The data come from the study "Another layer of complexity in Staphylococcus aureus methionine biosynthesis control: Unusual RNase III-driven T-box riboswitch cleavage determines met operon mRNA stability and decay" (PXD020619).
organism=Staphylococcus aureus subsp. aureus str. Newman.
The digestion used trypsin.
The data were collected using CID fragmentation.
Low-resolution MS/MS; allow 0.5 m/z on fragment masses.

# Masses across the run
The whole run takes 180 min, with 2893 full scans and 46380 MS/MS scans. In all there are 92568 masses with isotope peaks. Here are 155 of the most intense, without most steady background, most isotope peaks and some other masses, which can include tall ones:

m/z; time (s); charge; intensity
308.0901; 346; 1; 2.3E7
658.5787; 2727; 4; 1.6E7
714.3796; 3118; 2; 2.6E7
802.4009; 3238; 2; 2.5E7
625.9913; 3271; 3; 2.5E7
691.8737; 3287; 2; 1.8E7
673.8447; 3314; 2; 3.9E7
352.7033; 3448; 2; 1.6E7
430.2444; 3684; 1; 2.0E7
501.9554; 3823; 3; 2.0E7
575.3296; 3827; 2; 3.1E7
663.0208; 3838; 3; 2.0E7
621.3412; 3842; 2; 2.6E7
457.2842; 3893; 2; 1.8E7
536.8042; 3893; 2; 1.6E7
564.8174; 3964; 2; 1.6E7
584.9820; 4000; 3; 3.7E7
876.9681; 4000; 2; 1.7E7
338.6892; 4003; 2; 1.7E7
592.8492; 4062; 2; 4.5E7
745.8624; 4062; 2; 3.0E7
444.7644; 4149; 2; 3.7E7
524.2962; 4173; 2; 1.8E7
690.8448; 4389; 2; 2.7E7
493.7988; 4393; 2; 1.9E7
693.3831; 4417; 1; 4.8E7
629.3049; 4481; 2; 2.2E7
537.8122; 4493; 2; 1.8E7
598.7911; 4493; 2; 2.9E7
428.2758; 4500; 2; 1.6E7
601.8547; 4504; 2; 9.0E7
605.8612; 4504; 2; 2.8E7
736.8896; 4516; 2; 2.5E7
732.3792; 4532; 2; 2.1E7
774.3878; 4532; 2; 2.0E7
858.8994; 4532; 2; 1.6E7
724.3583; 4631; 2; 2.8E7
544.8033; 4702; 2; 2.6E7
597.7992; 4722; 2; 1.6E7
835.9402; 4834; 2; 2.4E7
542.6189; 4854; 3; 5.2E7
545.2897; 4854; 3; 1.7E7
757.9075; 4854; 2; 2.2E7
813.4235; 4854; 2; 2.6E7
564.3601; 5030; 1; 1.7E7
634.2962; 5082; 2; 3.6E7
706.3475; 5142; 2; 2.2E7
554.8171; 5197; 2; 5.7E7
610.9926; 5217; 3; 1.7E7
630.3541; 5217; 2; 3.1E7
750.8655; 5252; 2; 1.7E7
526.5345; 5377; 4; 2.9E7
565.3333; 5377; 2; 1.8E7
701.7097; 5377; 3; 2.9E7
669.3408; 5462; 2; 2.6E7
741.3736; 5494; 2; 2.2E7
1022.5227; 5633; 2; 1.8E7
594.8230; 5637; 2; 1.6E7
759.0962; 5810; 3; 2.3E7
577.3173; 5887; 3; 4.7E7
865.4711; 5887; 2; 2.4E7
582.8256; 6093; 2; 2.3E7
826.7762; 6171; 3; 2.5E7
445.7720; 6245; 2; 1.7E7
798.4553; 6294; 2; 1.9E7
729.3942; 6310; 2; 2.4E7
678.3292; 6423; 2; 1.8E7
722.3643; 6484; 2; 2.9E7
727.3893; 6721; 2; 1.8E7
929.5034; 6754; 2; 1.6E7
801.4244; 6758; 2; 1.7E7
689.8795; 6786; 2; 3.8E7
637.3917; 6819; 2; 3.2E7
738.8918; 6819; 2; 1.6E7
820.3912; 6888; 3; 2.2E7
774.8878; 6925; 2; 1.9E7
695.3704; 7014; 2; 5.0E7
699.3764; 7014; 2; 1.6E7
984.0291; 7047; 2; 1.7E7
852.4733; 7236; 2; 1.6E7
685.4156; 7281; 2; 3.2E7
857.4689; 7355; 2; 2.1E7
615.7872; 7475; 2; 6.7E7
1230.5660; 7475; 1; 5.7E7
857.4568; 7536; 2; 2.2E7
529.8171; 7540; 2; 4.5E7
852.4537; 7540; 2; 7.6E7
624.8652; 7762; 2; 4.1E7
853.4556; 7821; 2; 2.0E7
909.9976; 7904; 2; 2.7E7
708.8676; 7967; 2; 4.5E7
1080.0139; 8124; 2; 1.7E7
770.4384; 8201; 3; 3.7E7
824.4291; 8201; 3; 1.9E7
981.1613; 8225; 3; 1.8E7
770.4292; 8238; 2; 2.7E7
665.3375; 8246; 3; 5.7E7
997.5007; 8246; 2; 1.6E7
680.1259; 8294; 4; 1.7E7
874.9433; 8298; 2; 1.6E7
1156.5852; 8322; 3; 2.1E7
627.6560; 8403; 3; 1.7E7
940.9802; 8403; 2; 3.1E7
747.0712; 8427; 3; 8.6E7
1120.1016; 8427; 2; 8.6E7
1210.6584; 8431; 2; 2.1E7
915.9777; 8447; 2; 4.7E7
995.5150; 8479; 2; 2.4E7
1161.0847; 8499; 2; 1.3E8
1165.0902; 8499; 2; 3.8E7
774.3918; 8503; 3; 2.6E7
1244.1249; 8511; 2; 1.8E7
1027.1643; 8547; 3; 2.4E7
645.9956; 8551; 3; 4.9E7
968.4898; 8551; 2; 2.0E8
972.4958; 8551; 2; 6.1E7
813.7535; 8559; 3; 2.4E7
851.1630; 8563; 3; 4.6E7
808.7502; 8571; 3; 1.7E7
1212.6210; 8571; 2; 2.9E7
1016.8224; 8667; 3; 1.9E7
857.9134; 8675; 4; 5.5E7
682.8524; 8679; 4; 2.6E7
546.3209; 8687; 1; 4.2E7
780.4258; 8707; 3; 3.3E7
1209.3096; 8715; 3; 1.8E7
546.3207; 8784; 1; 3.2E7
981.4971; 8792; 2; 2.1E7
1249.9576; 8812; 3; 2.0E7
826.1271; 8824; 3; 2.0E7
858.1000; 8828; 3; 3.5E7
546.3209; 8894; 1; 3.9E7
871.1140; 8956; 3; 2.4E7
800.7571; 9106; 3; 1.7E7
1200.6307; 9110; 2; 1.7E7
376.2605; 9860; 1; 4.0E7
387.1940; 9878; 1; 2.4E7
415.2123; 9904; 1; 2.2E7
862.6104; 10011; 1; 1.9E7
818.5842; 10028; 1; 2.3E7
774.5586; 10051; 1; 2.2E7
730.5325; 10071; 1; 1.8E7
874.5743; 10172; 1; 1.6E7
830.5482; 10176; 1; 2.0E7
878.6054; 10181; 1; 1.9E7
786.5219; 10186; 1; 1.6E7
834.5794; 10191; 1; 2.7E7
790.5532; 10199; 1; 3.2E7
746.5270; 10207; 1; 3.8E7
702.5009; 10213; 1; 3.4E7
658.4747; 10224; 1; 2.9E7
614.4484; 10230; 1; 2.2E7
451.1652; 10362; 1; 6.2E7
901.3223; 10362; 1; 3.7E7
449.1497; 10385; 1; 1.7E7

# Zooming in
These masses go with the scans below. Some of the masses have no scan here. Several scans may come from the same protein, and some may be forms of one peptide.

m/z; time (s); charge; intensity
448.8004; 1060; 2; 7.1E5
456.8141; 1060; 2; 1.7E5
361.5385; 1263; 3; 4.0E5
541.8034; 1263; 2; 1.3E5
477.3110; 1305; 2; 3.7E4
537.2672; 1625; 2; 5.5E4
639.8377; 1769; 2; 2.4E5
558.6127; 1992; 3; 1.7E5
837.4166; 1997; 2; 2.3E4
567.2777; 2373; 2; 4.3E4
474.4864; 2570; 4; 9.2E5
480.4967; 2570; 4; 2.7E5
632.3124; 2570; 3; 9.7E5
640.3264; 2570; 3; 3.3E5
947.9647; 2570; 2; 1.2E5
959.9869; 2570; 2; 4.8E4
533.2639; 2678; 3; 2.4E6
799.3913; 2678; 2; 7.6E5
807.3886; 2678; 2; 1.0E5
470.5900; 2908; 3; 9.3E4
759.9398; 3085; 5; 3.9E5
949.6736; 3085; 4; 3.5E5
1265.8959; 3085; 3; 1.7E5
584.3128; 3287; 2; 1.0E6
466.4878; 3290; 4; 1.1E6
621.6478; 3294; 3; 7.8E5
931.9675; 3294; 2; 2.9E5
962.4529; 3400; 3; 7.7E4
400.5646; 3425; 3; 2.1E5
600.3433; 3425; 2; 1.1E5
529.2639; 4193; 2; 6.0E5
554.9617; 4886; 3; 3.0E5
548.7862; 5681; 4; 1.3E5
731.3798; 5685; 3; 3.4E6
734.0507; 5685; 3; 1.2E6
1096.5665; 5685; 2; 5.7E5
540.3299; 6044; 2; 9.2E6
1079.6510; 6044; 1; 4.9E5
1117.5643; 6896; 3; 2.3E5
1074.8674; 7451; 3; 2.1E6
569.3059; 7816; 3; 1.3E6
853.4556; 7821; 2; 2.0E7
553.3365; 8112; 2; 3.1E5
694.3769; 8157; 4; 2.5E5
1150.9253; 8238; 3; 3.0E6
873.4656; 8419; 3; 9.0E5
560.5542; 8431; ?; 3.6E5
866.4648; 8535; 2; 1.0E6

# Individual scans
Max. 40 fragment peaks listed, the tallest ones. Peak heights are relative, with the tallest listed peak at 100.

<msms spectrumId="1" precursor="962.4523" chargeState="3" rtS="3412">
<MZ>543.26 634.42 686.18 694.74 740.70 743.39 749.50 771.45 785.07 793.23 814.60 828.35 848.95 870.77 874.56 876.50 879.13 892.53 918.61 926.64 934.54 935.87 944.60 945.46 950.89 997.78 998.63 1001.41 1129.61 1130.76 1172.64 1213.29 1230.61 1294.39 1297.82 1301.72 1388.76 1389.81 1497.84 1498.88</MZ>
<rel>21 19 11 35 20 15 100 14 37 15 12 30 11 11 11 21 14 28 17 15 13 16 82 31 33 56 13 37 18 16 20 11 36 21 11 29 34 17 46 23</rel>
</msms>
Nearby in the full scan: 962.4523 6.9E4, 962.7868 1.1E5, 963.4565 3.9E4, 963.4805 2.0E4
Fragment annotation:
- 543.26: y4+
- 771.45: y6+ +EV
- 1001.41: y8+ +TE
- 1129.61: y9+ +Q
- 1230.61: y10+ +T
- 1301.72: y11+ +A
- 1497.84: y13+ +PV
- 749.50: y13++
- 785.07: y14++ +A
- 848.95: y15++ +Q
- 997.78: y18++ +PAE
- 876.50: y24+++
- 892.53: b8+
- 1388.76: b13+
- 694.74: b13++
- 743.39: b14++ +P
- 793.23: b15++ +V
- 828.35: b16++ +A
- 879.13: b17++ +T
- 1294.39: b24++
- 740.70: y13-H2O++
- 874.56: b8-H2O+
- 1130.76: y9+ M+1
- 1389.81: b13+ M+1
- 1498.88: y13+ M+1
Call: EEPAK[Label:13C(6)15N(2)]EEAPAEQAPVATQTEEVDENR[Label:13C(6)15N(4)] (90%)
From: Dihydrolipoyllysine-residue acetyltransferase component of pyruvate dehydrogenase complex (pdhC, Q59821)

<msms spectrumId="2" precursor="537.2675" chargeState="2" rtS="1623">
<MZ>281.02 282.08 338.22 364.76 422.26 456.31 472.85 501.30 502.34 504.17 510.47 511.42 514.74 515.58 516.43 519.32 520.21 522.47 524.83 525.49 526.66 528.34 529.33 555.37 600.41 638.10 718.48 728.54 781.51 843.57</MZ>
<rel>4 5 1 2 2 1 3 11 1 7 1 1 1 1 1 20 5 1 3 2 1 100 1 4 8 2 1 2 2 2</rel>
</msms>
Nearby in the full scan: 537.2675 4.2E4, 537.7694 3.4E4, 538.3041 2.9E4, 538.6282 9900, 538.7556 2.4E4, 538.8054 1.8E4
Fragment annotation:
- 501.30: y3+ +YYR
- 600.41: y4+ +V
- 472.85: y7++ +TDK
- 555.37: b5-H2O+
- 528.34: precursor-H2O++
- 502.34: y3+ M+1
Call: ETDKVYYR (99%)
From: Large ribosomal subunit protein uL13 (rplM, A6QJ60)

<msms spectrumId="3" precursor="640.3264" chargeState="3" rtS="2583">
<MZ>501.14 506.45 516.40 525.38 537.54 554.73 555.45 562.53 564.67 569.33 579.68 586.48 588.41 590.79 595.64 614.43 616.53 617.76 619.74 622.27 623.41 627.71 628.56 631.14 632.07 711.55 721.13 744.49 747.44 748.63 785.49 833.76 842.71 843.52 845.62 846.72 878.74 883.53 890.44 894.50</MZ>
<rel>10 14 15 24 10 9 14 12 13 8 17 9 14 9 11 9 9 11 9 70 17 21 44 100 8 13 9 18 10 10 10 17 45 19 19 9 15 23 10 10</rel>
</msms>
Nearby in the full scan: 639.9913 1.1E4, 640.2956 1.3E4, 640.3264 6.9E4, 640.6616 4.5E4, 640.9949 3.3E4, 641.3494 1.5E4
Fragment annotation:
- 516.40: y4+
- 744.49: y6+ +VE
- 845.62: y7+ +T
- 721.13: y12++
- 785.49: y13++ +E
- 842.71: y14++ +D
- 878.74: y15++ +A
- 890.44: b7+
- 588.41: b10++ +IAT
- 846.72: y7+ M+1
Call: YADEC[Carbamidomethyl]K[Label:13C(6)15N(2)]DIATVEQK[Label:13C(6)15N(2)]PK[Label:13C(6)15N(2)] (99%)
From: Translation initiation factor IF-3 (infC, A6QHL4)

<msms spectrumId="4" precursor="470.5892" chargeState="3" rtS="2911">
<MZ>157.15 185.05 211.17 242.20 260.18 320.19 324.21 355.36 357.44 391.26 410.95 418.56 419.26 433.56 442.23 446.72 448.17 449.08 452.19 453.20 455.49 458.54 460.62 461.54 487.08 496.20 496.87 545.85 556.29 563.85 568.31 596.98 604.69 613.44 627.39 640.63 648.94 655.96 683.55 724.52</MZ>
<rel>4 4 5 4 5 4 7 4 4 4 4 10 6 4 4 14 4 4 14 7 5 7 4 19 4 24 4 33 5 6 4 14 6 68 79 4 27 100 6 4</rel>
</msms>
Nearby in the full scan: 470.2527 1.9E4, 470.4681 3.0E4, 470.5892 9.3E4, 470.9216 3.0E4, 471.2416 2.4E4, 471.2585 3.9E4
Fragment annotation:
- 446.72: y8++
- 496.20: y9++ +V
- 545.85: y10++ +V
- 627.39: y11++ +Y
- 418.56: y11+++
- 655.96: y12++ +G
- 157.15: b2+ +VG
- 320.19: b3+ +Y
- 419.26: b4+ +V
- 563.85: b11++
Call: VGYVVASEHAIEK[Label:13C(6)15N(2)] (99%)
From: Histidinol-phosphate aminotransferase (hisC, A6QF32)

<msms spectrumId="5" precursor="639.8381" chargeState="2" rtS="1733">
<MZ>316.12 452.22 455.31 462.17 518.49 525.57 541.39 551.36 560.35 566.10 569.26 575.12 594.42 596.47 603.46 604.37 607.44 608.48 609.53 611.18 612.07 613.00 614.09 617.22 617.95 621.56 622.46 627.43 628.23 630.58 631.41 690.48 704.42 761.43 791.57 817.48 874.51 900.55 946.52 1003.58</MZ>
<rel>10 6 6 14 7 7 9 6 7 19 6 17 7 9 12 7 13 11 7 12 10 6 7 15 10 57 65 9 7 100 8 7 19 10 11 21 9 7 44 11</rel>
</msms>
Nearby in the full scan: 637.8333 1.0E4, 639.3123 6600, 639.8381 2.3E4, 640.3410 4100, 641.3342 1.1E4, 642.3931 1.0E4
Fragment annotation:
- 704.42: y7+
- 817.48: y8+ +I
- 946.52: y9+ +E
- 462.17: b3+ +FK[Carbamidomethyl]E
- 316.12: b2-NH3+
- 1003.58: a9+
- 630.58: precursor-H2O++
Call: FK[Carbamidomethyl]EIAAEQGTK (25%); or [Carbamidomethyl]-FKEIAAEQGTK (15%); or none of these (60%)
Positional isomers that this scan does not fully resolve.
From: Dihydrolipoyllysine-residue acetyltransferase component of pyruvate dehydrogenase complex (pdhC, Q59821), if the peptide is right

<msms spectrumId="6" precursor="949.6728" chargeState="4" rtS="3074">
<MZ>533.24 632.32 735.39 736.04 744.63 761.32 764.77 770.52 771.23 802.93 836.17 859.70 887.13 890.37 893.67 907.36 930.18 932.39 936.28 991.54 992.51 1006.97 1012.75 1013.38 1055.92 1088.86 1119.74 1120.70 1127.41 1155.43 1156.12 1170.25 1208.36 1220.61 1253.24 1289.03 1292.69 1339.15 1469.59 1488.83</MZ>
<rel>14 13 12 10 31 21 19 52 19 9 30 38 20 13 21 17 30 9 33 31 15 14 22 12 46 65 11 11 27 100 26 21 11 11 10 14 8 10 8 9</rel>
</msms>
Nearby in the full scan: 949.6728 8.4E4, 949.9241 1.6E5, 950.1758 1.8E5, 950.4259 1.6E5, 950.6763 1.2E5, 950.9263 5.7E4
Fragment annotation:
- 533.24: y4+
- 632.32: y5+ +V
- 761.32: y6+ +E
- 890.37: y7+ +E
- 991.54: y8+ +T
- 1220.61: y10+ +TQ
- 744.63: y13++ +PVA
- 907.36: b17++
- 1155.43: b22++
- 770.52: b22+++
- 802.93: b23+++ +P
- 1253.24: b24++ +V
- 836.17: b24+++
- 1289.03: b25++ +A
- 859.70: b25+++
- 1339.15: b26++ +T
- 1012.75: b29+++ +QTE
- 1088.86: b31+++ +EV
- 1055.92: b20++ or b30+++
- 1119.74: b21++ or y9+
- 1170.25: b33+++ or b11-NH3+
Call: GHDDDSSSKEEPAKEEAPAEQAPVATQTEEVDENR (90%)
From: Dihydrolipoyllysine-residue acetyltransferase component of pyruvate dehydrogenase complex (pdhC, Q59821)

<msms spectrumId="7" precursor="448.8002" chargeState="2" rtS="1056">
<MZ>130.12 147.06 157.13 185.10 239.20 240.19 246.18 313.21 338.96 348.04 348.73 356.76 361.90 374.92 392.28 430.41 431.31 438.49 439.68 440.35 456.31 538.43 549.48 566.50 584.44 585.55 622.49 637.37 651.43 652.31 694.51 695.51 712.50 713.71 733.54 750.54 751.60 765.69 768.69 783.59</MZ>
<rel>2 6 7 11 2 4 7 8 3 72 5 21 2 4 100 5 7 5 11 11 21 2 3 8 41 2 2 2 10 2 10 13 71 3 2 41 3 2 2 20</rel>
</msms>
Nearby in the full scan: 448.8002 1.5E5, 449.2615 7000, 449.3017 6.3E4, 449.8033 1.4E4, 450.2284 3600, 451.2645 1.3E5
Fragment annotation:
- 147.06: y1+ +K
- 246.18: y2+ +V
- 456.31: y4+ +PI
- 584.44: y5+ +K
- 712.50: y6+ +Q
- 356.76: y6++
- 783.59: y7+ +A
- 392.28: y7++
- 185.10: b2+ +IA
- 313.21: b3+ +Q
- 538.43: b5+ +KP
- 651.43: b6+ +I
- 750.54: b7+ +V
- 130.12: y1-NH3+
- 566.50: y5-H2O+
- 694.51: y6-H2O+
- 695.51: y6-NH3+
- 733.54: b7-NH3+
- 157.13: a2+
- 439.68: precursor-H2O++
- 585.55: y5+ M+1
- 652.31: b6+ M+1
- 751.60: b7+ M+1
Call: IAQKPIVK (99%)
From: Dihydrolipoyllysine-residue acetyltransferase component of pyruvate dehydrogenase complex (pdhC, Q59821)

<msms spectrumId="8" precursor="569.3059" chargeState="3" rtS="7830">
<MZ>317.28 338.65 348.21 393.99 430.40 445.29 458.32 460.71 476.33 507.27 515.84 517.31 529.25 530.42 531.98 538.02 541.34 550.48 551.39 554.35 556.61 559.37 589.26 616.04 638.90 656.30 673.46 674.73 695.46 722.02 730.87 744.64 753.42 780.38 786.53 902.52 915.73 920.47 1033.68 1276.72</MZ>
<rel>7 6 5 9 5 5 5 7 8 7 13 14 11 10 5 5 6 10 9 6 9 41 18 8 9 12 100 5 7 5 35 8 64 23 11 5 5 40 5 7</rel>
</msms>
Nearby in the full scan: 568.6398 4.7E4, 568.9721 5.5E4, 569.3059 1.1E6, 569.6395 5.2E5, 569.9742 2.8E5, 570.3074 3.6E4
Fragment annotation:
- 317.28: y3+ +AVK
- 430.40: y4+ +L
- 559.37: y5+ +E
- 673.46: y6+ +N
- 786.53: y7+ +I
- 393.99: y7++
- 515.84: y9++ +DE
- 616.04: y11++ +IS
- 753.42: y13++ +FQ
- 348.21: b3+ +SIF
- 476.33: b4+ +Q
- 589.26: b5+ +I
- 920.47: b8+ +SDE
- 460.71: b8++
- 1033.68: b9+ +I
- 517.31: b9++
- 1276.72: b11+ +NE
- 638.90: b11++
- 695.46: b12++ +L
- 730.87: b13++ +A
- 780.38: b14++ +V
- 541.34: y5-H2O+
- 550.48: y10-H2O++
- 744.64: y13-H2O++
- 902.52: b8-H2O+
- 722.02: b13-H2O++
Call: SIFQISDEINELAVK (99%)
From: Dihydrolipoyllysine-residue acetyltransferase component of pyruvate dehydrogenase complex (pdhC, Q59821)

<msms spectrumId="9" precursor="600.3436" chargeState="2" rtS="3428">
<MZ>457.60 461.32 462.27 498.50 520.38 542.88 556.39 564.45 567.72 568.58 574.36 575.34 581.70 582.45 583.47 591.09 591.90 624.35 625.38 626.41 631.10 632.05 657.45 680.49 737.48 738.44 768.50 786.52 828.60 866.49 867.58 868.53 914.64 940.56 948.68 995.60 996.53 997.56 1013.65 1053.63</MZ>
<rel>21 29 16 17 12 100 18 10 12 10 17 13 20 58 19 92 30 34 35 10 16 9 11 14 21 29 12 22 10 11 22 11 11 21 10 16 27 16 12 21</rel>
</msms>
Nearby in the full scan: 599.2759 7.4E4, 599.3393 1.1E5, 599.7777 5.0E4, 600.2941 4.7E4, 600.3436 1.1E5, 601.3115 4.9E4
Fragment annotation:
- 520.38: y4+
- 657.45: y5+ +H
- 786.52: y6+ +E
- 914.64: y7+ +K
- 542.88: y9++ +GI
- 680.49: b6+
- 940.56: b8+ +FI
- 1053.63: b9+ +L
- 768.50: y6-H2O+
- 591.09: precursor-H2O++
Call: DGIKEHFILK (99%)
From: Uncharacterized protein (NWMN_2444, A0A0H3KIY0)

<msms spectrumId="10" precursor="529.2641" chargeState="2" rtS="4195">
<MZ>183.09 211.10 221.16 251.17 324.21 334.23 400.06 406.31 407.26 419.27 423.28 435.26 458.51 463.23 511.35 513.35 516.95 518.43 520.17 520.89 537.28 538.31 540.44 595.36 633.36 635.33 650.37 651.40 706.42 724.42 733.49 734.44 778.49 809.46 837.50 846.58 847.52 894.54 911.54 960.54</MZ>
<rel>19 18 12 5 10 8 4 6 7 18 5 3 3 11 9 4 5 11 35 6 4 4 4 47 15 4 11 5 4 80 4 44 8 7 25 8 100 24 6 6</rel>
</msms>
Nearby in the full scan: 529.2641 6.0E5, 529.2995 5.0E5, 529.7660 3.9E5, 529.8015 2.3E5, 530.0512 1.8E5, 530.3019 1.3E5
Fragment annotation:
- 423.28: y3+ +LYK
- 595.36: y5+ +GD
- 724.42: y6+ +E
- 837.50: y7+ +I
- 419.27: y7++
- 894.54: y8+ +G
- 221.16: b2+ +YG
- 334.23: b3+ +I
- 463.23: b4+ +E
- 635.33: b6+ +GD
- 911.54: b8+ +LY
- 406.31: y3-NH3+
- 706.42: y6-H2O+
- 435.26: a4+
- 520.17: precursor-H2O++
Call: YGIEGDLYK (99%)
From: Histidinol-phosphate aminotransferase (hisC, A6QF32)

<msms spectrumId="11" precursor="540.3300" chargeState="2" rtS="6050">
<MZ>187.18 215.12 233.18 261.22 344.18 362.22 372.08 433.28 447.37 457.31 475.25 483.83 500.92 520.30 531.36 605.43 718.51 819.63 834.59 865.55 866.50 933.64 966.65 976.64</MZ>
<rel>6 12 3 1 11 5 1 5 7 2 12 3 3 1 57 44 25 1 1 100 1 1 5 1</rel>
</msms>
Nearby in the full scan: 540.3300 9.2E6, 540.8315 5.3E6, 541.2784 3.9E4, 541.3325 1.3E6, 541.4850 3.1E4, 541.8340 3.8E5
Fragment annotation:
- 605.43: y5+
- 718.51: y6+ +L
- 865.55: y7+ +F
- 433.28: y7++
- 966.65: y8+ +T
- 483.83: y8++
- 215.12: b2+ +LT
- 362.22: b3+ +F
- 475.25: b4+ +L
- 834.59: b7+ +PYV
- 933.64: b8+ +V
- 344.18: b3-H2O+
- 457.31: b4-H2O+
- 187.18: a2+
- 447.37: a4+
- 531.36: precursor-H2O++
- 866.50: y7+ M+1
Call: LTFLPYVVK (99%)
From: Dihydrolipoyllysine-residue acetyltransferase component of pyruvate dehydrogenase complex (pdhC, Q59821)

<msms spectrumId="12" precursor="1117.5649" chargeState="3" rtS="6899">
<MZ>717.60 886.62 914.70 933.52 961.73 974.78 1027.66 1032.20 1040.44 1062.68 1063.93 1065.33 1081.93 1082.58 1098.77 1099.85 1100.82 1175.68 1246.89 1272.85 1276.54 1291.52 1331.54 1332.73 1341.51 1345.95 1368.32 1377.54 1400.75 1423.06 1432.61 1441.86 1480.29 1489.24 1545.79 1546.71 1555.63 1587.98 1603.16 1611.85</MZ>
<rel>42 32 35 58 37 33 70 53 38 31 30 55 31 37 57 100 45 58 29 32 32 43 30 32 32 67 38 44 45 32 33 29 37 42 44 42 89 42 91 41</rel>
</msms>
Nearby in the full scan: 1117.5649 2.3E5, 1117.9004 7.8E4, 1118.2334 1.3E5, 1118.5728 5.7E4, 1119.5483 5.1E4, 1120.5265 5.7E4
Fragment annotation:
- 717.60: y6+
- 933.52: y8+ +TD
- 1062.68: y9+ +E
- 1175.68: y10+ +L
- 1345.95: y12+ +GL
- 1587.98: y14+ +NQ
- 1098.77: y19++
- 1276.54: y22++ +DIQ
- 1377.54: y24++ +NS
- 1555.63: y27++ +NEI
- 1611.85: y28++ +L
- 914.70: b8+
- 1027.66: b9+ +I
- 1400.75: b12+ +QNM
- 1032.20: b18++
- 1432.61: b25++
- 1603.16: b28++ +IID
Call: KLNEINSDIQNMYAENQGLLETDKTIIDK (70%); or KINEINSDIQNMYAENQGLLETDKTIIDK (30%)
The I/L forms fit the peaks equally well.
From: Uncharacterized protein (NWMN_2444, A0A0H3KIY0)

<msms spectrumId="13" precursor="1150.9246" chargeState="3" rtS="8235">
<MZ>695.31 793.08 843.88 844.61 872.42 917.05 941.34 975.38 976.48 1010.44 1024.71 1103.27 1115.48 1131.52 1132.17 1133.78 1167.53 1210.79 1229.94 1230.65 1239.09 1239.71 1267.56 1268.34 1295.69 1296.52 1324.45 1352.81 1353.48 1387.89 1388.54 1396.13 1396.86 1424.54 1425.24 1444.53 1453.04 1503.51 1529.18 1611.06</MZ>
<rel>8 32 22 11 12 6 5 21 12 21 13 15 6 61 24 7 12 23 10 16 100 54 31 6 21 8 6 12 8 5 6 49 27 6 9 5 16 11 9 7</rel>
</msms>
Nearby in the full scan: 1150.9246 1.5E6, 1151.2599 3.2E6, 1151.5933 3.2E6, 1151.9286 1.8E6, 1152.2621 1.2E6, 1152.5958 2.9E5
Fragment annotation: nothing assigned
Call: unidentified

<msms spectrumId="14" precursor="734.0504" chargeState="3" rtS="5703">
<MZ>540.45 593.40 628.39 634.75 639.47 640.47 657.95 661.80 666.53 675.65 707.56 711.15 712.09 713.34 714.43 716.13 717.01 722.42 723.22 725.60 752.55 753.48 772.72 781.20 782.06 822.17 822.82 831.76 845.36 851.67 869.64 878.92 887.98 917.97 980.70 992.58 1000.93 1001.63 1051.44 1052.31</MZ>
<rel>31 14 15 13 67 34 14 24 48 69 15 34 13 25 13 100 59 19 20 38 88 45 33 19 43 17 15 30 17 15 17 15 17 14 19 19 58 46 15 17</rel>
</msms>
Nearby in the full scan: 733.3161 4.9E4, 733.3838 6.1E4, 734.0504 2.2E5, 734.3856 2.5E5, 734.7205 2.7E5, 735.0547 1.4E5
Fragment annotation:
- 540.45: y5+
- 639.47: y6+ +V
- 752.55: y7+ +I
- 851.67: y8+ +V
- 1000.93: y18++
- 1051.44: y19++ +T
- 675.65: b12++
- 822.17: b15-H2O++
- 640.47: y6+ M+1
- 753.48: y7+ M+1
Call: VTYTPHVDTGDYVIVINASK[Label:13C(6)15N(2)] (65%); or none of these (35%)
From: Large ribosomal subunit protein uL13 (rplM, A6QJ60), if the peptide is right

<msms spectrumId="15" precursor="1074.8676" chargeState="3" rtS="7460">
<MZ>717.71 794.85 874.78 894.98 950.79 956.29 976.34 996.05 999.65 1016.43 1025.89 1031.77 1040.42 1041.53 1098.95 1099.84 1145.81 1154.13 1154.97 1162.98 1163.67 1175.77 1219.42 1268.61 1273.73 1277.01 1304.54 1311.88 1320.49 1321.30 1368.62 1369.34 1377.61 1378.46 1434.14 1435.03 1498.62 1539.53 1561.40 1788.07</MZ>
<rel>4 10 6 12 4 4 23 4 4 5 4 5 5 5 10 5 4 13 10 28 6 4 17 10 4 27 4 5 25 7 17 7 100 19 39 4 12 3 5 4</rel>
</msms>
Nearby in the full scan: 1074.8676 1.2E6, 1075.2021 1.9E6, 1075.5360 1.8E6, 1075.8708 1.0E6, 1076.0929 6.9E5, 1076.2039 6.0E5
Fragment annotation:
- 1175.77: y10+
- 794.85: y14++
- 1788.07: y16+ +AE
- 976.34: y17++ +Y
- 1098.95: y19++ +NM
- 1162.98: y20++ +Q
- 1219.42: y21++ +I
- 1277.01: y22++ +D
- 1320.49: y23++ +S
- 1377.61: y24++ +N
- 1434.14: y25++ +I
- 956.29: y25+++
- 1498.62: y26++ +E
- 1145.81: b20++
Call: LNEINSDIQNMYAENQGLLETDKTIIDK (70%); or INEINSDIQNMYAENQGLLETDKTIIDK (30%)
The I/L forms fit the peaks equally well.
From: Uncharacterized protein (NWMN_2444, A0A0H3KIY0)

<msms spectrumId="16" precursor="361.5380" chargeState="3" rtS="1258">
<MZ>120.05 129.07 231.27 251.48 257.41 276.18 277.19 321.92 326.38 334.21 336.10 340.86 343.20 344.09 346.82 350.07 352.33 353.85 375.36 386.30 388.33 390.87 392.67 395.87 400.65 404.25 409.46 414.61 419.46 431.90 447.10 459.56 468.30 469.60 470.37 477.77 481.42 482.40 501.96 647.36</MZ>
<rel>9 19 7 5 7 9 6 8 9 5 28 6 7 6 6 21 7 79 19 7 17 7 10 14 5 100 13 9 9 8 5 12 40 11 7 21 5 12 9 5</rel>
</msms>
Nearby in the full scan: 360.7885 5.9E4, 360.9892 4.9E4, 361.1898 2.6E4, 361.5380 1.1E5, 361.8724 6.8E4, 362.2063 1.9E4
Fragment annotation:
- 404.25: y6++
- 468.30: y7++ +K
- 276.18: b2+ +FK
- 340.86: b5++ +FEQ
- 129.07: y1-H2O+
- 386.30: y3-NH3+
- 120.05: immonium F
Call: FKFEQQKK (95%)
From: Translation initiation factor IF-3 (infC, A6QHL4)

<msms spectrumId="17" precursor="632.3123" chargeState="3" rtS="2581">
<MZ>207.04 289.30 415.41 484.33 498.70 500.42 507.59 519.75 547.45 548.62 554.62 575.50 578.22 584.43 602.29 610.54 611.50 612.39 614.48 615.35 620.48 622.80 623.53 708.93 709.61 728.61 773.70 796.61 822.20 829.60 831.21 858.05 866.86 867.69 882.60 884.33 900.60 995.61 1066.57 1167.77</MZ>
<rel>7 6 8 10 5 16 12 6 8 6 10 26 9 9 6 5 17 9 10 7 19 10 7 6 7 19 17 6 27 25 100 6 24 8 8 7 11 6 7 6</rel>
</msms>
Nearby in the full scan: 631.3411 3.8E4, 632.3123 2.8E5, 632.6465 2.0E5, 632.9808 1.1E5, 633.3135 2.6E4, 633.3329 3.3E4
Compared with scan 3, the neutral mass is about 24.04 Da lighter. Moved by the same mass, divided by the ion's charge: scan 3's y12++ to 708.93, y13++ to 773.70, y15++ to 866.86.
Fragment annotation:
- 500.42: y4+
- 728.61: y6+ +VE
- 829.60: y7+ +T
- 415.41: y7++
- 900.60: y8+ +A
- 507.59: y9++ +I
- 708.93: y12++ +C[Carbamidomethyl]KD
- 773.70: y13++ +E
- 831.21: y14++ +D
- 554.62: y14+++
- 866.86: y15++ +A
- 995.61: b8+
- 1066.57: b9+ +A
- 1167.77: b10+ +T
- 584.43: b10++
- 611.50: y5-H2O+
- 822.20: y14-H2O++
- 575.50: b10-H2O++
- 882.60: y8-H2O+ or b7+
Call: YADEC[Carbamidomethyl]KDIATVEQKPK (99%)
From: Translation initiation factor IF-3 (infC, A6QHL4)

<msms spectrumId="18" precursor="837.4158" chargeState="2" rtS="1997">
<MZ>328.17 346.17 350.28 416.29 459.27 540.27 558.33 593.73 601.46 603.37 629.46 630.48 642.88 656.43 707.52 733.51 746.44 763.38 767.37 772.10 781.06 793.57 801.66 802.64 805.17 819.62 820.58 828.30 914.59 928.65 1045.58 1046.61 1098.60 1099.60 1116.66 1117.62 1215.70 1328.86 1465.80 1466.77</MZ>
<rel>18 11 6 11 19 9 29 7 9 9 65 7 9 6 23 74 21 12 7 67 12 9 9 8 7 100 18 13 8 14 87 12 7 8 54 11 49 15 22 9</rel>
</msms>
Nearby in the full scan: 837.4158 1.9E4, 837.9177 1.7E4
Fragment annotation:
- 746.44: y6+
- 1045.58: y9+ +PSD
- 1116.66: y10+ +A
- 1215.70: y11+ +V
- 1328.86: y12+ +I
- 1465.80: y13+ +H
- 733.51: y13++
- 346.17: b3+ +AHH
- 459.27: b4+ +I
- 558.33: b5+ +V
- 629.46: b6+ +A
- 928.65: b9+ +PSD
- 642.88: b12++ +NNK
- 707.52: b13++ +E
- 772.10: b14++ +E
- 1098.60: y10-H2O+
- 1099.60: y10-NH3+
- 328.17: b3-H2O+
- 540.27: b5-H2O+
- 601.46: a6+
- 828.30: precursor-H2O++
- 630.48: b6+ M+1
- 1046.61: y9+ M+1
- 1117.62: y10+ M+1
- 1466.77: y13+ M+1
Call: AHHIVAPSDNNKEEL (99%)
From: Thymidine kinase (tdk, P65230)

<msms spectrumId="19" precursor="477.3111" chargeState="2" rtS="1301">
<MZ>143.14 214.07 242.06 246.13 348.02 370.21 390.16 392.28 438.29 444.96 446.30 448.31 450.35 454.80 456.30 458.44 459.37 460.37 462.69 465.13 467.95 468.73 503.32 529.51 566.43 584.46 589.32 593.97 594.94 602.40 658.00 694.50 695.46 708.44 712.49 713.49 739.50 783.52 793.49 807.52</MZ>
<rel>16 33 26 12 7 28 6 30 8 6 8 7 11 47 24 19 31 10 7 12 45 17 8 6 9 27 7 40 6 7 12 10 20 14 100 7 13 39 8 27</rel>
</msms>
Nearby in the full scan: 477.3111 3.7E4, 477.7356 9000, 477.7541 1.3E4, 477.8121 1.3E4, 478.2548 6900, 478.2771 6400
Compared with scan 7, this peptide measures about 57.02 Da heavier. Recurring here: that scan's y2+, y4+, y5+, y6+, y7+ and y7++. Moved by the same mass: that scan's b2+ to 242.06, b3+ to 370.21, b6+ to 708.44, b7+ to 807.52.
Fragment annotation:
- 246.13: y2+ +VK
- 456.30: y4+ +PI
- 584.46: y5+ +K
- 712.49: y6+ +Q
- 783.52: y7+ +A
- 392.28: y7++
- 242.06: b2+ +[Carbamidomethyl]-IA
- 370.21: b3+ +Q
- 708.44: b6+ +KPI
- 807.52: b7+ +V
- 438.29: y4-H2O+
- 566.43: y5-H2O+
- 694.50: y6-H2O+
- 695.46: y6-NH3+
- 143.14: a1+
- 214.07: a2+
- 467.95: precursor-H2O++
- 713.49: y6+ M+1
Call: [Carbamidomethyl]-IAQKPIVK (85%); or none of these (15%)
From: Dihydrolipoyllysine-residue acetyltransferase component of pyruvate dehydrogenase complex (pdhC, Q59821)

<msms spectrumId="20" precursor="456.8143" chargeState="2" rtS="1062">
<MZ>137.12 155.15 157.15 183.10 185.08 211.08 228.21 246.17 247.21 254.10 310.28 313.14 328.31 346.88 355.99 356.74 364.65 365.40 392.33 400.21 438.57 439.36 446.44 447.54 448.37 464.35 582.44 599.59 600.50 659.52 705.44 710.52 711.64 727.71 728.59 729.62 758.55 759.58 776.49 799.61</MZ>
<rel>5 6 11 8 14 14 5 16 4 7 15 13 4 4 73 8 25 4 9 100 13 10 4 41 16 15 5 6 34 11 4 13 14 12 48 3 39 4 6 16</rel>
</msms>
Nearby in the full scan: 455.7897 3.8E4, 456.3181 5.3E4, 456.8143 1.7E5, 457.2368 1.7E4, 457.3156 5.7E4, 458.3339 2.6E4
Relative to scan 7, the neutral mass is about 16.03 Da heavier. The peaks in common include scan 7's b2+ and b3+. Moved by the same mass, divided by the ion's charge: that scan's y5+ to 600.50, y6+ to 728.59, y7+ to 799.61, y7++ to 400.21.
Fragment annotation:
- 155.15: y1+ +K[Label:13C(6)15N(2)]
- 254.10: y2+ +V
- 464.35: y4+ +PI
- 600.50: y5+ +K[Label:13C(6)15N(2)]
- 728.59: y6+ +Q
- 799.61: y7+ +A
- 400.21: y7++
- 185.08: b2+ +IA
- 313.14: b3+ +Q
- 659.52: b6+ +K[Label:13C(6)15N(2)]PI
- 758.55: b7+ +V
- 137.12: y1-H2O+
- 446.44: y4-H2O+
- 582.44: y5-H2O+
- 710.52: y6-H2O+
- 157.15: a2+
- 447.54: precursor-H2O++
- 729.62: y6+ M+1
- 759.58: b7+ M+1
Call: IAQK[Label:13C(6)15N(2)]PIVK[Label:13C(6)15N(2)] (99%)
From: Dihydrolipoyllysine-residue acetyltransferase component of pyruvate dehydrogenase complex (pdhC, Q59821)

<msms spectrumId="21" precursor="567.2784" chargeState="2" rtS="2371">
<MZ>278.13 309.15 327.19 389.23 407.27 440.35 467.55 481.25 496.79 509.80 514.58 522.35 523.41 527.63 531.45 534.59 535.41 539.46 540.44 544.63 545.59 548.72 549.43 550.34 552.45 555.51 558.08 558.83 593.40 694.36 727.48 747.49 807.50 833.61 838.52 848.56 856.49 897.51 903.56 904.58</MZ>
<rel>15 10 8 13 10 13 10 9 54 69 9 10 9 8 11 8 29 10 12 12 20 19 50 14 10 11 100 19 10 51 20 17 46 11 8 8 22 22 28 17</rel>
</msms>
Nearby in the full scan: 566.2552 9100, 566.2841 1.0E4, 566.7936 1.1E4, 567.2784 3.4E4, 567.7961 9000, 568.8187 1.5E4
Fragment annotation:
- 278.13: y2+ +MK
- 407.27: y3+ +E
- 522.35: y4+ +D
- 593.40: y5+ +A
- 694.36: y6+ +T
- 807.50: y7+ +L
- 496.79: y9++ +GK
- 327.19: b3+ +[Delta:H(2)C(2)]-DGK
- 440.35: b4+ +L
- 727.48: b7+ +TAD
- 856.49: b8+ +E
- 389.23: y3-H2O+
- 309.15: b3-H2O+
- 838.52: b8-H2O+
- 558.08: precursor-H2O++
Call: [Delta:H(2)C(2)]-DGKLTADEMK (85%); or none of these (15%)
From: Dihydrolipoyllysine-residue acetyltransferase component of pyruvate dehydrogenase complex (pdhC, Q59821)

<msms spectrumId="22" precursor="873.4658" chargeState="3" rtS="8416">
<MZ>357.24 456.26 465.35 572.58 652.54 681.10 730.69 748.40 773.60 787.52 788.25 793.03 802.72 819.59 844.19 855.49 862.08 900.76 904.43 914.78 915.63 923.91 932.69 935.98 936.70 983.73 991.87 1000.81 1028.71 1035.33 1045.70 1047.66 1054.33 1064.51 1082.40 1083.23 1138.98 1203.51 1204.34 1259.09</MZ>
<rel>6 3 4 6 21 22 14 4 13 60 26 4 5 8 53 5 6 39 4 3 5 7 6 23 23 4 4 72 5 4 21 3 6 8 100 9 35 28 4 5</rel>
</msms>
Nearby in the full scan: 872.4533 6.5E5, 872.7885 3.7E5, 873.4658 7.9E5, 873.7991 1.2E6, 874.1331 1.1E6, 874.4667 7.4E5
Fragment annotation:
- 773.60: y7+
- 465.35: y8++ +R
- 572.58: y10++ +IT
- 652.54: y11++ +C[Carbamidomethyl]
- 681.10: y12++ +G
- 730.69: y13++ +V
- 787.52: y14++ +N
- 844.19: y15++ +L
- 900.76: y16++ +L
- 935.98: y17++ +A
- 1000.81: y18++ +E
- 1082.40: y19++ +Y
- 1138.98: y20++ +L
- 1203.51: y21++ +E
- 456.26: b4+
- 748.40: b6+ +YE
- 819.59: b7+ +A
- 932.69: b8+ +L
- 923.91: b16++
- 991.87: y18-H2O++
- 915.63: b8-NH3+
- 1028.71: b9-NH3+
- 1045.70: b9+ or b18++
Call: VNELYEALLNVGC[Carbamidomethyl]ITRPFPTGVR (99%)
From: Histidinol-phosphate aminotransferase (hisC, A6QF32)

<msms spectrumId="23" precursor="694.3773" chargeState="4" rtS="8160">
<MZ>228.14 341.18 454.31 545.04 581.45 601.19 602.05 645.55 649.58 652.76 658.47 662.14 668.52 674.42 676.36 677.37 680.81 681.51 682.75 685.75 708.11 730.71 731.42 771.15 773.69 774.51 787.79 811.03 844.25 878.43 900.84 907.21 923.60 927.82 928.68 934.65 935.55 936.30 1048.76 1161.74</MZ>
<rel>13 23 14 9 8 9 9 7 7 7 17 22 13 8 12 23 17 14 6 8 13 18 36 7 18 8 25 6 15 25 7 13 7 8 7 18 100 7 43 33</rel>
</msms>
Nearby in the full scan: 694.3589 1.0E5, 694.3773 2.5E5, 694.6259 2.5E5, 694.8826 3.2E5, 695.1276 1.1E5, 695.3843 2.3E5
Compared with scan 22, the neutral mass is about 156.10 Da heavier. Recurring here: scan 22's y12++, y13++, y14++, y15++, y16++ and y17++.
Fragment annotation:
- 676.36: y6+
- 680.81: y12++
- 454.31: y12+++
- 730.71: y13++ +V
- 787.79: y14++ +N
- 844.25: y15++ +L
- 900.84: y16++ +L
- 935.55: y17++ +A
- 545.04: b9++
- 708.11: b12++ +LNV
- 923.60: b16++
- 228.14: a2+
- 658.47: b11++ or y6-H2O+
Call: RVNELYEALLNVGC[Carbamidomethyl]ITRPFPTGVR (90%)
From: Histidinol-phosphate aminotransferase (hisC, A6QF32)

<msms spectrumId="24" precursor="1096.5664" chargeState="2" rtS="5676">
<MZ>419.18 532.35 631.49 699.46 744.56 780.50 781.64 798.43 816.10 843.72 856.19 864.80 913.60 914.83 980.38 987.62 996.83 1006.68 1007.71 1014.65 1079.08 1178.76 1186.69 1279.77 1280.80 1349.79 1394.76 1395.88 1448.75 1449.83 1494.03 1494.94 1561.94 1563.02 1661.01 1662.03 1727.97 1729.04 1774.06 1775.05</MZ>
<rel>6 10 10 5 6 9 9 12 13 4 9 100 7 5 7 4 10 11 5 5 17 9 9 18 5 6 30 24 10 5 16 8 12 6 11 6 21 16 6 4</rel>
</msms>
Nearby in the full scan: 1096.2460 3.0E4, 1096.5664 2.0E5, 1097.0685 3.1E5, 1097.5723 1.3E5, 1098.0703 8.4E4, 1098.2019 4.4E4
Fragment annotation:
- 419.18: y4+
- 532.35: y5+ +I
- 631.49: y6+ +V
- 744.56: y7+ +I
- 843.72: y8+ +V
- 1006.68: y9+ +Y
- 1178.76: y11+ +GD
- 1279.77: y12+ +T
- 1394.76: y13+ +D
- 1494.03: y14+ +V
- 816.10: y15++ +H
- 1727.97: y16+ +P
- 864.80: y16++
- 996.83: y18++ +YT
- 699.46: b6+
- 798.43: b7+ +V
- 913.60: b8+ +D
- 1014.65: b9+ +T
- 1186.69: b11+ +GD
- 1349.79: b12+ +Y
- 1448.75: b13+ +V
- 1561.94: b14+ +I
- 781.64: b14++
- 1661.01: b15+ +V
- 1774.06: b16+ +I
- 980.38: b18++ +NA
- 987.62: y18-H2O++
- 780.50: b7-H2O+
- 1007.71: y9+ M+1
- 1280.80: y12+ M+1
- 1395.88: y13+ M+1
- 1449.83: b13+ M+1
- 1494.94: y14+ M+1
- 1563.02: b14+ M+1
- 1662.03: b15+ M+1
- 1729.04: y16+ M+1
- 1775.05: b16+ M+1
Call: VTYTPHVDTGDYVIVINASK (99%)
From: Large ribosomal subunit protein uL13 (rplM, A6QJ60)

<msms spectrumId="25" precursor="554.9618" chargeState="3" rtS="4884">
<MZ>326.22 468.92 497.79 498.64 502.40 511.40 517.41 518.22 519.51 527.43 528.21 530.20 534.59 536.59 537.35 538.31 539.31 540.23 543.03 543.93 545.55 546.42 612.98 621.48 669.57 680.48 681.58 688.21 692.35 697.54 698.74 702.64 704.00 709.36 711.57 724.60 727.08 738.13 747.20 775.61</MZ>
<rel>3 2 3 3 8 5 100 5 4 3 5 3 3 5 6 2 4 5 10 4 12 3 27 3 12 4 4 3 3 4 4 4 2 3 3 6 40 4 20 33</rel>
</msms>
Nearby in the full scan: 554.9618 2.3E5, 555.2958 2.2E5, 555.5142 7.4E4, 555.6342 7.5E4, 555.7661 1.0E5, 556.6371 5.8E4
Fragment annotation:
- 545.55: y5+
- 612.98: y11++
- 669.57: y12++ +I
- 727.08: y13++ +D
- 775.61: y14++ +P
- 517.41: y14+++
- 326.22: b3+ +LPD
- 546.42: y5+ M+1
Call: LPDIGEGIH[Carbamidomethyl]EGEIVK (45%); or LPDIGEGIHE[Carbamidomethyl]GEIVK (15%); or LPDIGEGIHEGE[Carbamidomethyl]IVK (5%); or LPDIGE[Carbamidomethyl]GIHEGEIVK (5%); or none of these (30%)
Positional isomers that this scan does not fully resolve.
From: Dihydrolipoyllysine-residue acetyltransferase component of pyruvate dehydrogenase complex (pdhC, Q59821), if the peptide is right

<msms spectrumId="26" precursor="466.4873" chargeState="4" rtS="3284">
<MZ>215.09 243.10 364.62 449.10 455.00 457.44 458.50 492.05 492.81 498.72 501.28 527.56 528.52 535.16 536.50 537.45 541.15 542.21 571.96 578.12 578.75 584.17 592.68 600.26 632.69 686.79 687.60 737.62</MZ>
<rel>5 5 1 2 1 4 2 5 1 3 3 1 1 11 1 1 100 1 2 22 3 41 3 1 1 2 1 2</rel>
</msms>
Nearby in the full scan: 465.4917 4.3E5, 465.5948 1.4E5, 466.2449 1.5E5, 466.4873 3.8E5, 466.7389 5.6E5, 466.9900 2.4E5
Fragment annotation:
- 501.28: y3+ +YYR
- 686.79: y11++
- 737.62: y12++ +T
- 492.05: y12+++
- 541.15: y13+++ +F
- 584.17: y14+++ +E
- 243.10: b2+ +IE
- 535.16: y13-H2O+++
- 578.12: y14-H2O+++
- 215.09: a2+
Call: IEFTGNKETDKVYYR (99%)
From: Large ribosomal subunit protein uL13 (rplM, A6QJ60)

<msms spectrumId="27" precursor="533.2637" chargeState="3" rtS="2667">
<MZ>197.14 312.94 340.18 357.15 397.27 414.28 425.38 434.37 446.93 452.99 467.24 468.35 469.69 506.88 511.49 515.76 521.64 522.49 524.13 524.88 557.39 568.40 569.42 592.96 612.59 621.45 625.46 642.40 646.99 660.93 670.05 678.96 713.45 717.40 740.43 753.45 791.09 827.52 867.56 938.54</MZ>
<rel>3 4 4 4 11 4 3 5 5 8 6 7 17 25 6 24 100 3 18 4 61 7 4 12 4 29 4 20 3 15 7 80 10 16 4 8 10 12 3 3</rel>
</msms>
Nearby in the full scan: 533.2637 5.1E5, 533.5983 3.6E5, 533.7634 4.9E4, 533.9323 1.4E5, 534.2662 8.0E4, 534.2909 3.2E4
Fragment annotation:
- 397.27: y3+ +HIK
- 511.49: y4+ +N
- 642.40: y5+ +M
- 713.45: y6+ +A
- 827.52: y7+ +N
- 506.88: y9++ +GQ
- 557.39: y10++ +T
- 592.96: y11++ +A
- 621.45: y12++ +G
- 678.96: y13++ +D
- 452.99: y13+++
- 340.18: b3-NH3+
- 467.24: b5-H2O+
- 468.35: b5-NH3+
- 568.40: b6-H2O+
- 753.45: b8-H2O+
- 434.37: b9-H2O++
- 660.93: b13-H2O++
- 717.40: b14-H2O++
Call: QIDGATGQNAMNHIK (99%)
From: Dihydrolipoyllysine-residue acetyltransferase component of pyruvate dehydrogenase complex (pdhC, Q59821)

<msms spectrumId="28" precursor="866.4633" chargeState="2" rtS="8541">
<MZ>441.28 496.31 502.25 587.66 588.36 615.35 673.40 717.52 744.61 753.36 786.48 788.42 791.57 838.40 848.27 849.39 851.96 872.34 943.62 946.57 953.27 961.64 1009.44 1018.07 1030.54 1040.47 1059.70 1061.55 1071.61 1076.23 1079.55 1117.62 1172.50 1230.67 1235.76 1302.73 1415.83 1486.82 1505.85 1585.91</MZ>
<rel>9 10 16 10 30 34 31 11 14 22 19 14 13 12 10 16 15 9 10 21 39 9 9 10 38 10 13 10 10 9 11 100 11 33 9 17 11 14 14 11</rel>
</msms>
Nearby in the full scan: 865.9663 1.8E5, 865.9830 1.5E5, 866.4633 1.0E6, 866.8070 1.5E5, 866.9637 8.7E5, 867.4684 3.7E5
Against scan 8, the neutral mass is about 26.02 Da heavier. The peaks in common include that scan's y6+, y7+ and y13++. Moved by the same mass: that scan's b4+ to 502.25, b5+ to 615.35, b8+ to 946.57, b9+ to 1059.70, b11+ to 1302.73.
Fragment annotation:
- 673.40: y6+
- 786.48: y7+ +I
- 1030.54: y9+ +DE
- 1117.62: y10+ +S
- 1230.67: y11+ +I
- 1505.85: y13+ +FQ
- 753.36: y13++
- 502.25: b4+
- 615.35: b5+ +I
- 946.57: b8+ +SDE
- 1059.70: b9+ +I
- 1302.73: b11+ +NE
- 1415.83: b12+ +L
- 1486.82: b13+ +A
- 1585.91: b14+ +V
- 744.61: y13-H2O++
Call: [Delta:H(2)C(2)]-SIFQISDEINELAVK (85%); or none of these (15%)
From: Dihydrolipoyllysine-residue acetyltransferase component of pyruvate dehydrogenase complex (pdhC, Q59821)

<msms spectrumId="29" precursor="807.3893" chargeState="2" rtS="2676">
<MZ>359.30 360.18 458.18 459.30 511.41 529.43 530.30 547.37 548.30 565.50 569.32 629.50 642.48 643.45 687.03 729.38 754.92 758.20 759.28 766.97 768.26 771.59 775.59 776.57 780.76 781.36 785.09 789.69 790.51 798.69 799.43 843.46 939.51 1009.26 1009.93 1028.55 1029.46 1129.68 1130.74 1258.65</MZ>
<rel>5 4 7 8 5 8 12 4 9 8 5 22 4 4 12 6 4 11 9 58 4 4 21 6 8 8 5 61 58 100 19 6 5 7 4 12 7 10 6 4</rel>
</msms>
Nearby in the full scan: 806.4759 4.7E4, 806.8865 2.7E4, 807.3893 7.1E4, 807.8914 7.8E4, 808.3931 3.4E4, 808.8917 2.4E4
Relative to scan 27, the neutral mass is about 15.99 Da heavier. Shared peaks include scan 27's y4+. Shifted by that mass, divided by the ion's charge: that scan's y6+ to 729.38, y7+ to 843.46, y10++ to 565.50, y12++ to 629.50, y13++ to 687.03.
Fragment annotation:
- 511.41: y4+
- 729.38: y6+ +AM[Oxidation]
- 843.46: y7+ +N
- 1028.55: y9+ +GQ
- 1129.68: y10+ +T
- 565.50: y10++
- 629.50: y12++ +GA
- 687.03: y13++ +D
- 643.45: b7+
- 771.59: b8+ +Q
- 569.32: b6-NH3+
- 939.51: b10-NH3+
- 798.69: precursor-H2O++
- 1029.46: y9+ M+1
- 1130.74: y10+ M+1
Call: QIDGATGQNAM[Oxidation]NHIK (99%)
From: Dihydrolipoyllysine-residue acetyltransferase component of pyruvate dehydrogenase complex (pdhC, Q59821)

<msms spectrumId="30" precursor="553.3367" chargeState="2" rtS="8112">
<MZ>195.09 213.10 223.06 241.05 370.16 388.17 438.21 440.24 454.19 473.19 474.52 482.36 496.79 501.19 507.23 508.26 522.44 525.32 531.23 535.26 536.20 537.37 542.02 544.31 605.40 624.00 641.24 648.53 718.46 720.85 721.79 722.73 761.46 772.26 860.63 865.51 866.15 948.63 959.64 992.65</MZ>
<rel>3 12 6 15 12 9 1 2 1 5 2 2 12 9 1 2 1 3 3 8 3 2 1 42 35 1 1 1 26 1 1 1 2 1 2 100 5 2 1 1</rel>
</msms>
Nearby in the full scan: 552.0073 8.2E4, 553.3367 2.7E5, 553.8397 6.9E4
Fragment annotation: nothing assigned
Call: no confident match

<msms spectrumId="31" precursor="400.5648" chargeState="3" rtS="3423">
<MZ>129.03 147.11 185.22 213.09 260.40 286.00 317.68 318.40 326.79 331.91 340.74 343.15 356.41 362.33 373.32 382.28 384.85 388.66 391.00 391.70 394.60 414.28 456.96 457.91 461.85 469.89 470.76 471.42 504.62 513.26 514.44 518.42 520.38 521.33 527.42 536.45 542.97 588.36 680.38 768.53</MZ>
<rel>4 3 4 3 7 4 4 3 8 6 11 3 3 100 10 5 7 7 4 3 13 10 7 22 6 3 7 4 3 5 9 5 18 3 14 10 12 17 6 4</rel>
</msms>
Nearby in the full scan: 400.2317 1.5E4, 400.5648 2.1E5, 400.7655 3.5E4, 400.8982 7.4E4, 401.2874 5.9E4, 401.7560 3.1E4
Same neutral mass as scan 9, in a different charge state and at about the same time. The peaks in common include scan 9's b6+, y4+ and y9++.
Fragment annotation:
- 147.11: y1+ +K
- 373.32: y3+ +IL
- 520.38: y4+ +F
- 457.91: y7++ +KEH
- 514.44: y8++ +I
- 542.97: y9++ +G
- 362.33: y9+++
- 680.38: b6+
- 340.74: b6++
- 470.76: b8++ +FI
- 527.42: b9++ +L
- 414.28: b4+ or b7++
- 394.60: precursor-H2O+++
- 521.33: y4+ M+1
Call: DGIKEHFILK (99%)
From: Uncharacterized protein (NWMN_2444, A0A0H3KIY0)

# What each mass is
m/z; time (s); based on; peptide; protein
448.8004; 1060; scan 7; IAQKPIVK; pdhC
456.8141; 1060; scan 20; IAQK[Label:13C(6)15N(2)]PIVK[Label:13C(6)15N(2)]; pdhC
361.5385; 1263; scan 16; FKFEQQKK; infC
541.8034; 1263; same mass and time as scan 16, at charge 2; FKFEQQKK; infC
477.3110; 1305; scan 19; [Carbamidomethyl]-IAQKPIVK; pdhC
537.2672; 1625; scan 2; ETDKVYYR; rplM
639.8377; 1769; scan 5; FK[Carbamidomethyl]EIAAEQGTK (only a guess); pdhC, if the peptide is right
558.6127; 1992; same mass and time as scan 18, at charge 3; AHHIVAPSDNNKEEL; tdk
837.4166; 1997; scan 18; AHHIVAPSDNNKEEL; tdk
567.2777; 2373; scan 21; [Delta:H(2)C(2)]-DGKLTADEMK; pdhC
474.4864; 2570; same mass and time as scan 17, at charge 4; YADEC[Carbamidomethyl]KDIATVEQKPK; infC
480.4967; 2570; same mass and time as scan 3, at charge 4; YADEC[Carbamidomethyl]K[Label:13C(6)15N(2)]DIATVEQK[Label:13C(6)15N(2)]PK[Label:13C(6)15N(2)]; infC
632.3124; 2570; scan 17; YADEC[Carbamidomethyl]KDIATVEQKPK; infC
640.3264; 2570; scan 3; YADEC[Carbamidomethyl]K[Label:13C(6)15N(2)]DIATVEQK[Label:13C(6)15N(2)]PK[Label:13C(6)15N(2)]; infC
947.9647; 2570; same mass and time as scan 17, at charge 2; YADEC[Carbamidomethyl]KDIATVEQKPK; infC
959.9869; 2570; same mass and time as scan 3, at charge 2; YADEC[Carbamidomethyl]K[Label:13C(6)15N(2)]DIATVEQK[Label:13C(6)15N(2)]PK[Label:13C(6)15N(2)]; infC
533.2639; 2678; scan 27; QIDGATGQNAMNHIK; pdhC
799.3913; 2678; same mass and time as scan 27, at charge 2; QIDGATGQNAMNHIK; pdhC
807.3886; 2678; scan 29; QIDGATGQNAM[Oxidation]NHIK; pdhC
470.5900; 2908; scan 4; VGYVVASEHAIEK[Label:13C(6)15N(2)]; hisC
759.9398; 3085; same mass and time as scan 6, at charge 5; GHDDDSSSKEEPAKEEAPAEQAPVATQTEEVDENR; pdhC
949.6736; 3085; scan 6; GHDDDSSSKEEPAKEEAPAEQAPVATQTEEVDENR; pdhC
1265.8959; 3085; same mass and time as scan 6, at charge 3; GHDDDSSSKEEPAKEEAPAEQAPVATQTEEVDENR; pdhC
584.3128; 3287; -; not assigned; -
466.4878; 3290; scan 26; IEFTGNKETDKVYYR; rplM
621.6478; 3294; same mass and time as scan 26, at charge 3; IEFTGNKETDKVYYR; rplM
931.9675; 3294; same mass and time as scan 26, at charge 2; IEFTGNKETDKVYYR; rplM
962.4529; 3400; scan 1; EEPAK[Label:13C(6)15N(2)]EEAPAEQAPVATQTEEVDENR[Label:13C(6)15N(4)]; pdhC
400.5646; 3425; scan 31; DGIKEHFILK; Uncharacterized protein (A0A0H3KIY0)
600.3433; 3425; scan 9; DGIKEHFILK; Uncharacterized protein (A0A0H3KIY0)
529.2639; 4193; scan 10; YGIEGDLYK; hisC
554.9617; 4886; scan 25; LPDIGEGIH[Carbamidomethyl]EGEIVK (only a guess); pdhC, if the peptide is right
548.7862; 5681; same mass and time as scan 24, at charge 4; VTYTPHVDTGDYVIVINASK; rplM
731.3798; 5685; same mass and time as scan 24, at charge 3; VTYTPHVDTGDYVIVINASK; rplM
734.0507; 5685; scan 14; VTYTPHVDTGDYVIVINASK[Label:13C(6)15N(2)] (uncertain); rplM, if the peptide is right
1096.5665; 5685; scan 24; VTYTPHVDTGDYVIVINASK; rplM
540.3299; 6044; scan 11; LTFLPYVVK; pdhC
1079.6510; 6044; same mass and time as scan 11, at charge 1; LTFLPYVVK; pdhC
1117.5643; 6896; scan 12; KLNEINSDIQNMYAENQGLLETDKTIIDK (I or L uncertain); Uncharacterized protein (A0A0H3KIY0)
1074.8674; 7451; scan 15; LNEINSDIQNMYAENQGLLETDKTIIDK (I or L uncertain); Uncharacterized protein (A0A0H3KIY0)
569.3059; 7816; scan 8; SIFQISDEINELAVK; pdhC
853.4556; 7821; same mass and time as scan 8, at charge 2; SIFQISDEINELAVK; pdhC
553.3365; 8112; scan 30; not assigned; -
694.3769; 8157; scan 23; RVNELYEALLNVGC[Carbamidomethyl]ITRPFPTGVR; hisC
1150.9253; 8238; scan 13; not assigned; -
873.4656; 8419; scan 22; VNELYEALLNVGC[Carbamidomethyl]ITRPFPTGVR; hisC
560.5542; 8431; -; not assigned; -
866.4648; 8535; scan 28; [Delta:H(2)C(2)]-SIFQISDEINELAVK; pdhC

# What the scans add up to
- Scans 1, 6, 7, 8, 11, 19, 20, 21, 27, 28 and 29: 7 peptides of Dihydrolipoyllysine-residue acetyltransferase component of pyruvate dehydrogenase complex (pdhC, Q59821). These scans cover residues 88-122, 255-263, 316-330, 333-342, 376-383 and 403-417 of its 430 residues. Scans 5 and 25 may belong here too.
- Scans 2, 24 and 26: 3 peptides of Large ribosomal subunit protein uL13 (rplM, A6QJ60). These scans cover residues 43-77 of its 145 residues. Scan 14 may belong here too.
- Scans 3, 16 and 17: 2 peptides of Translation initiation factor IF-3 (infC, A6QHL4). These scans cover residues 69-76 and 144-159 of its 175 residues.
- Scans 4, 10, 22 and 23: 4 peptides of Histidinol-phosphate aminotransferase (hisC, A6QF32). These scans cover residues 24-32, 230-242 and 307-330 of its 352 residues.
- Scans 9, 12, 15 and 31: 3 peptides of Uncharacterized protein (NWMN_2444, A0A0H3KIY0). These scans cover residues 13-22 and 30-58 of its 85 residues.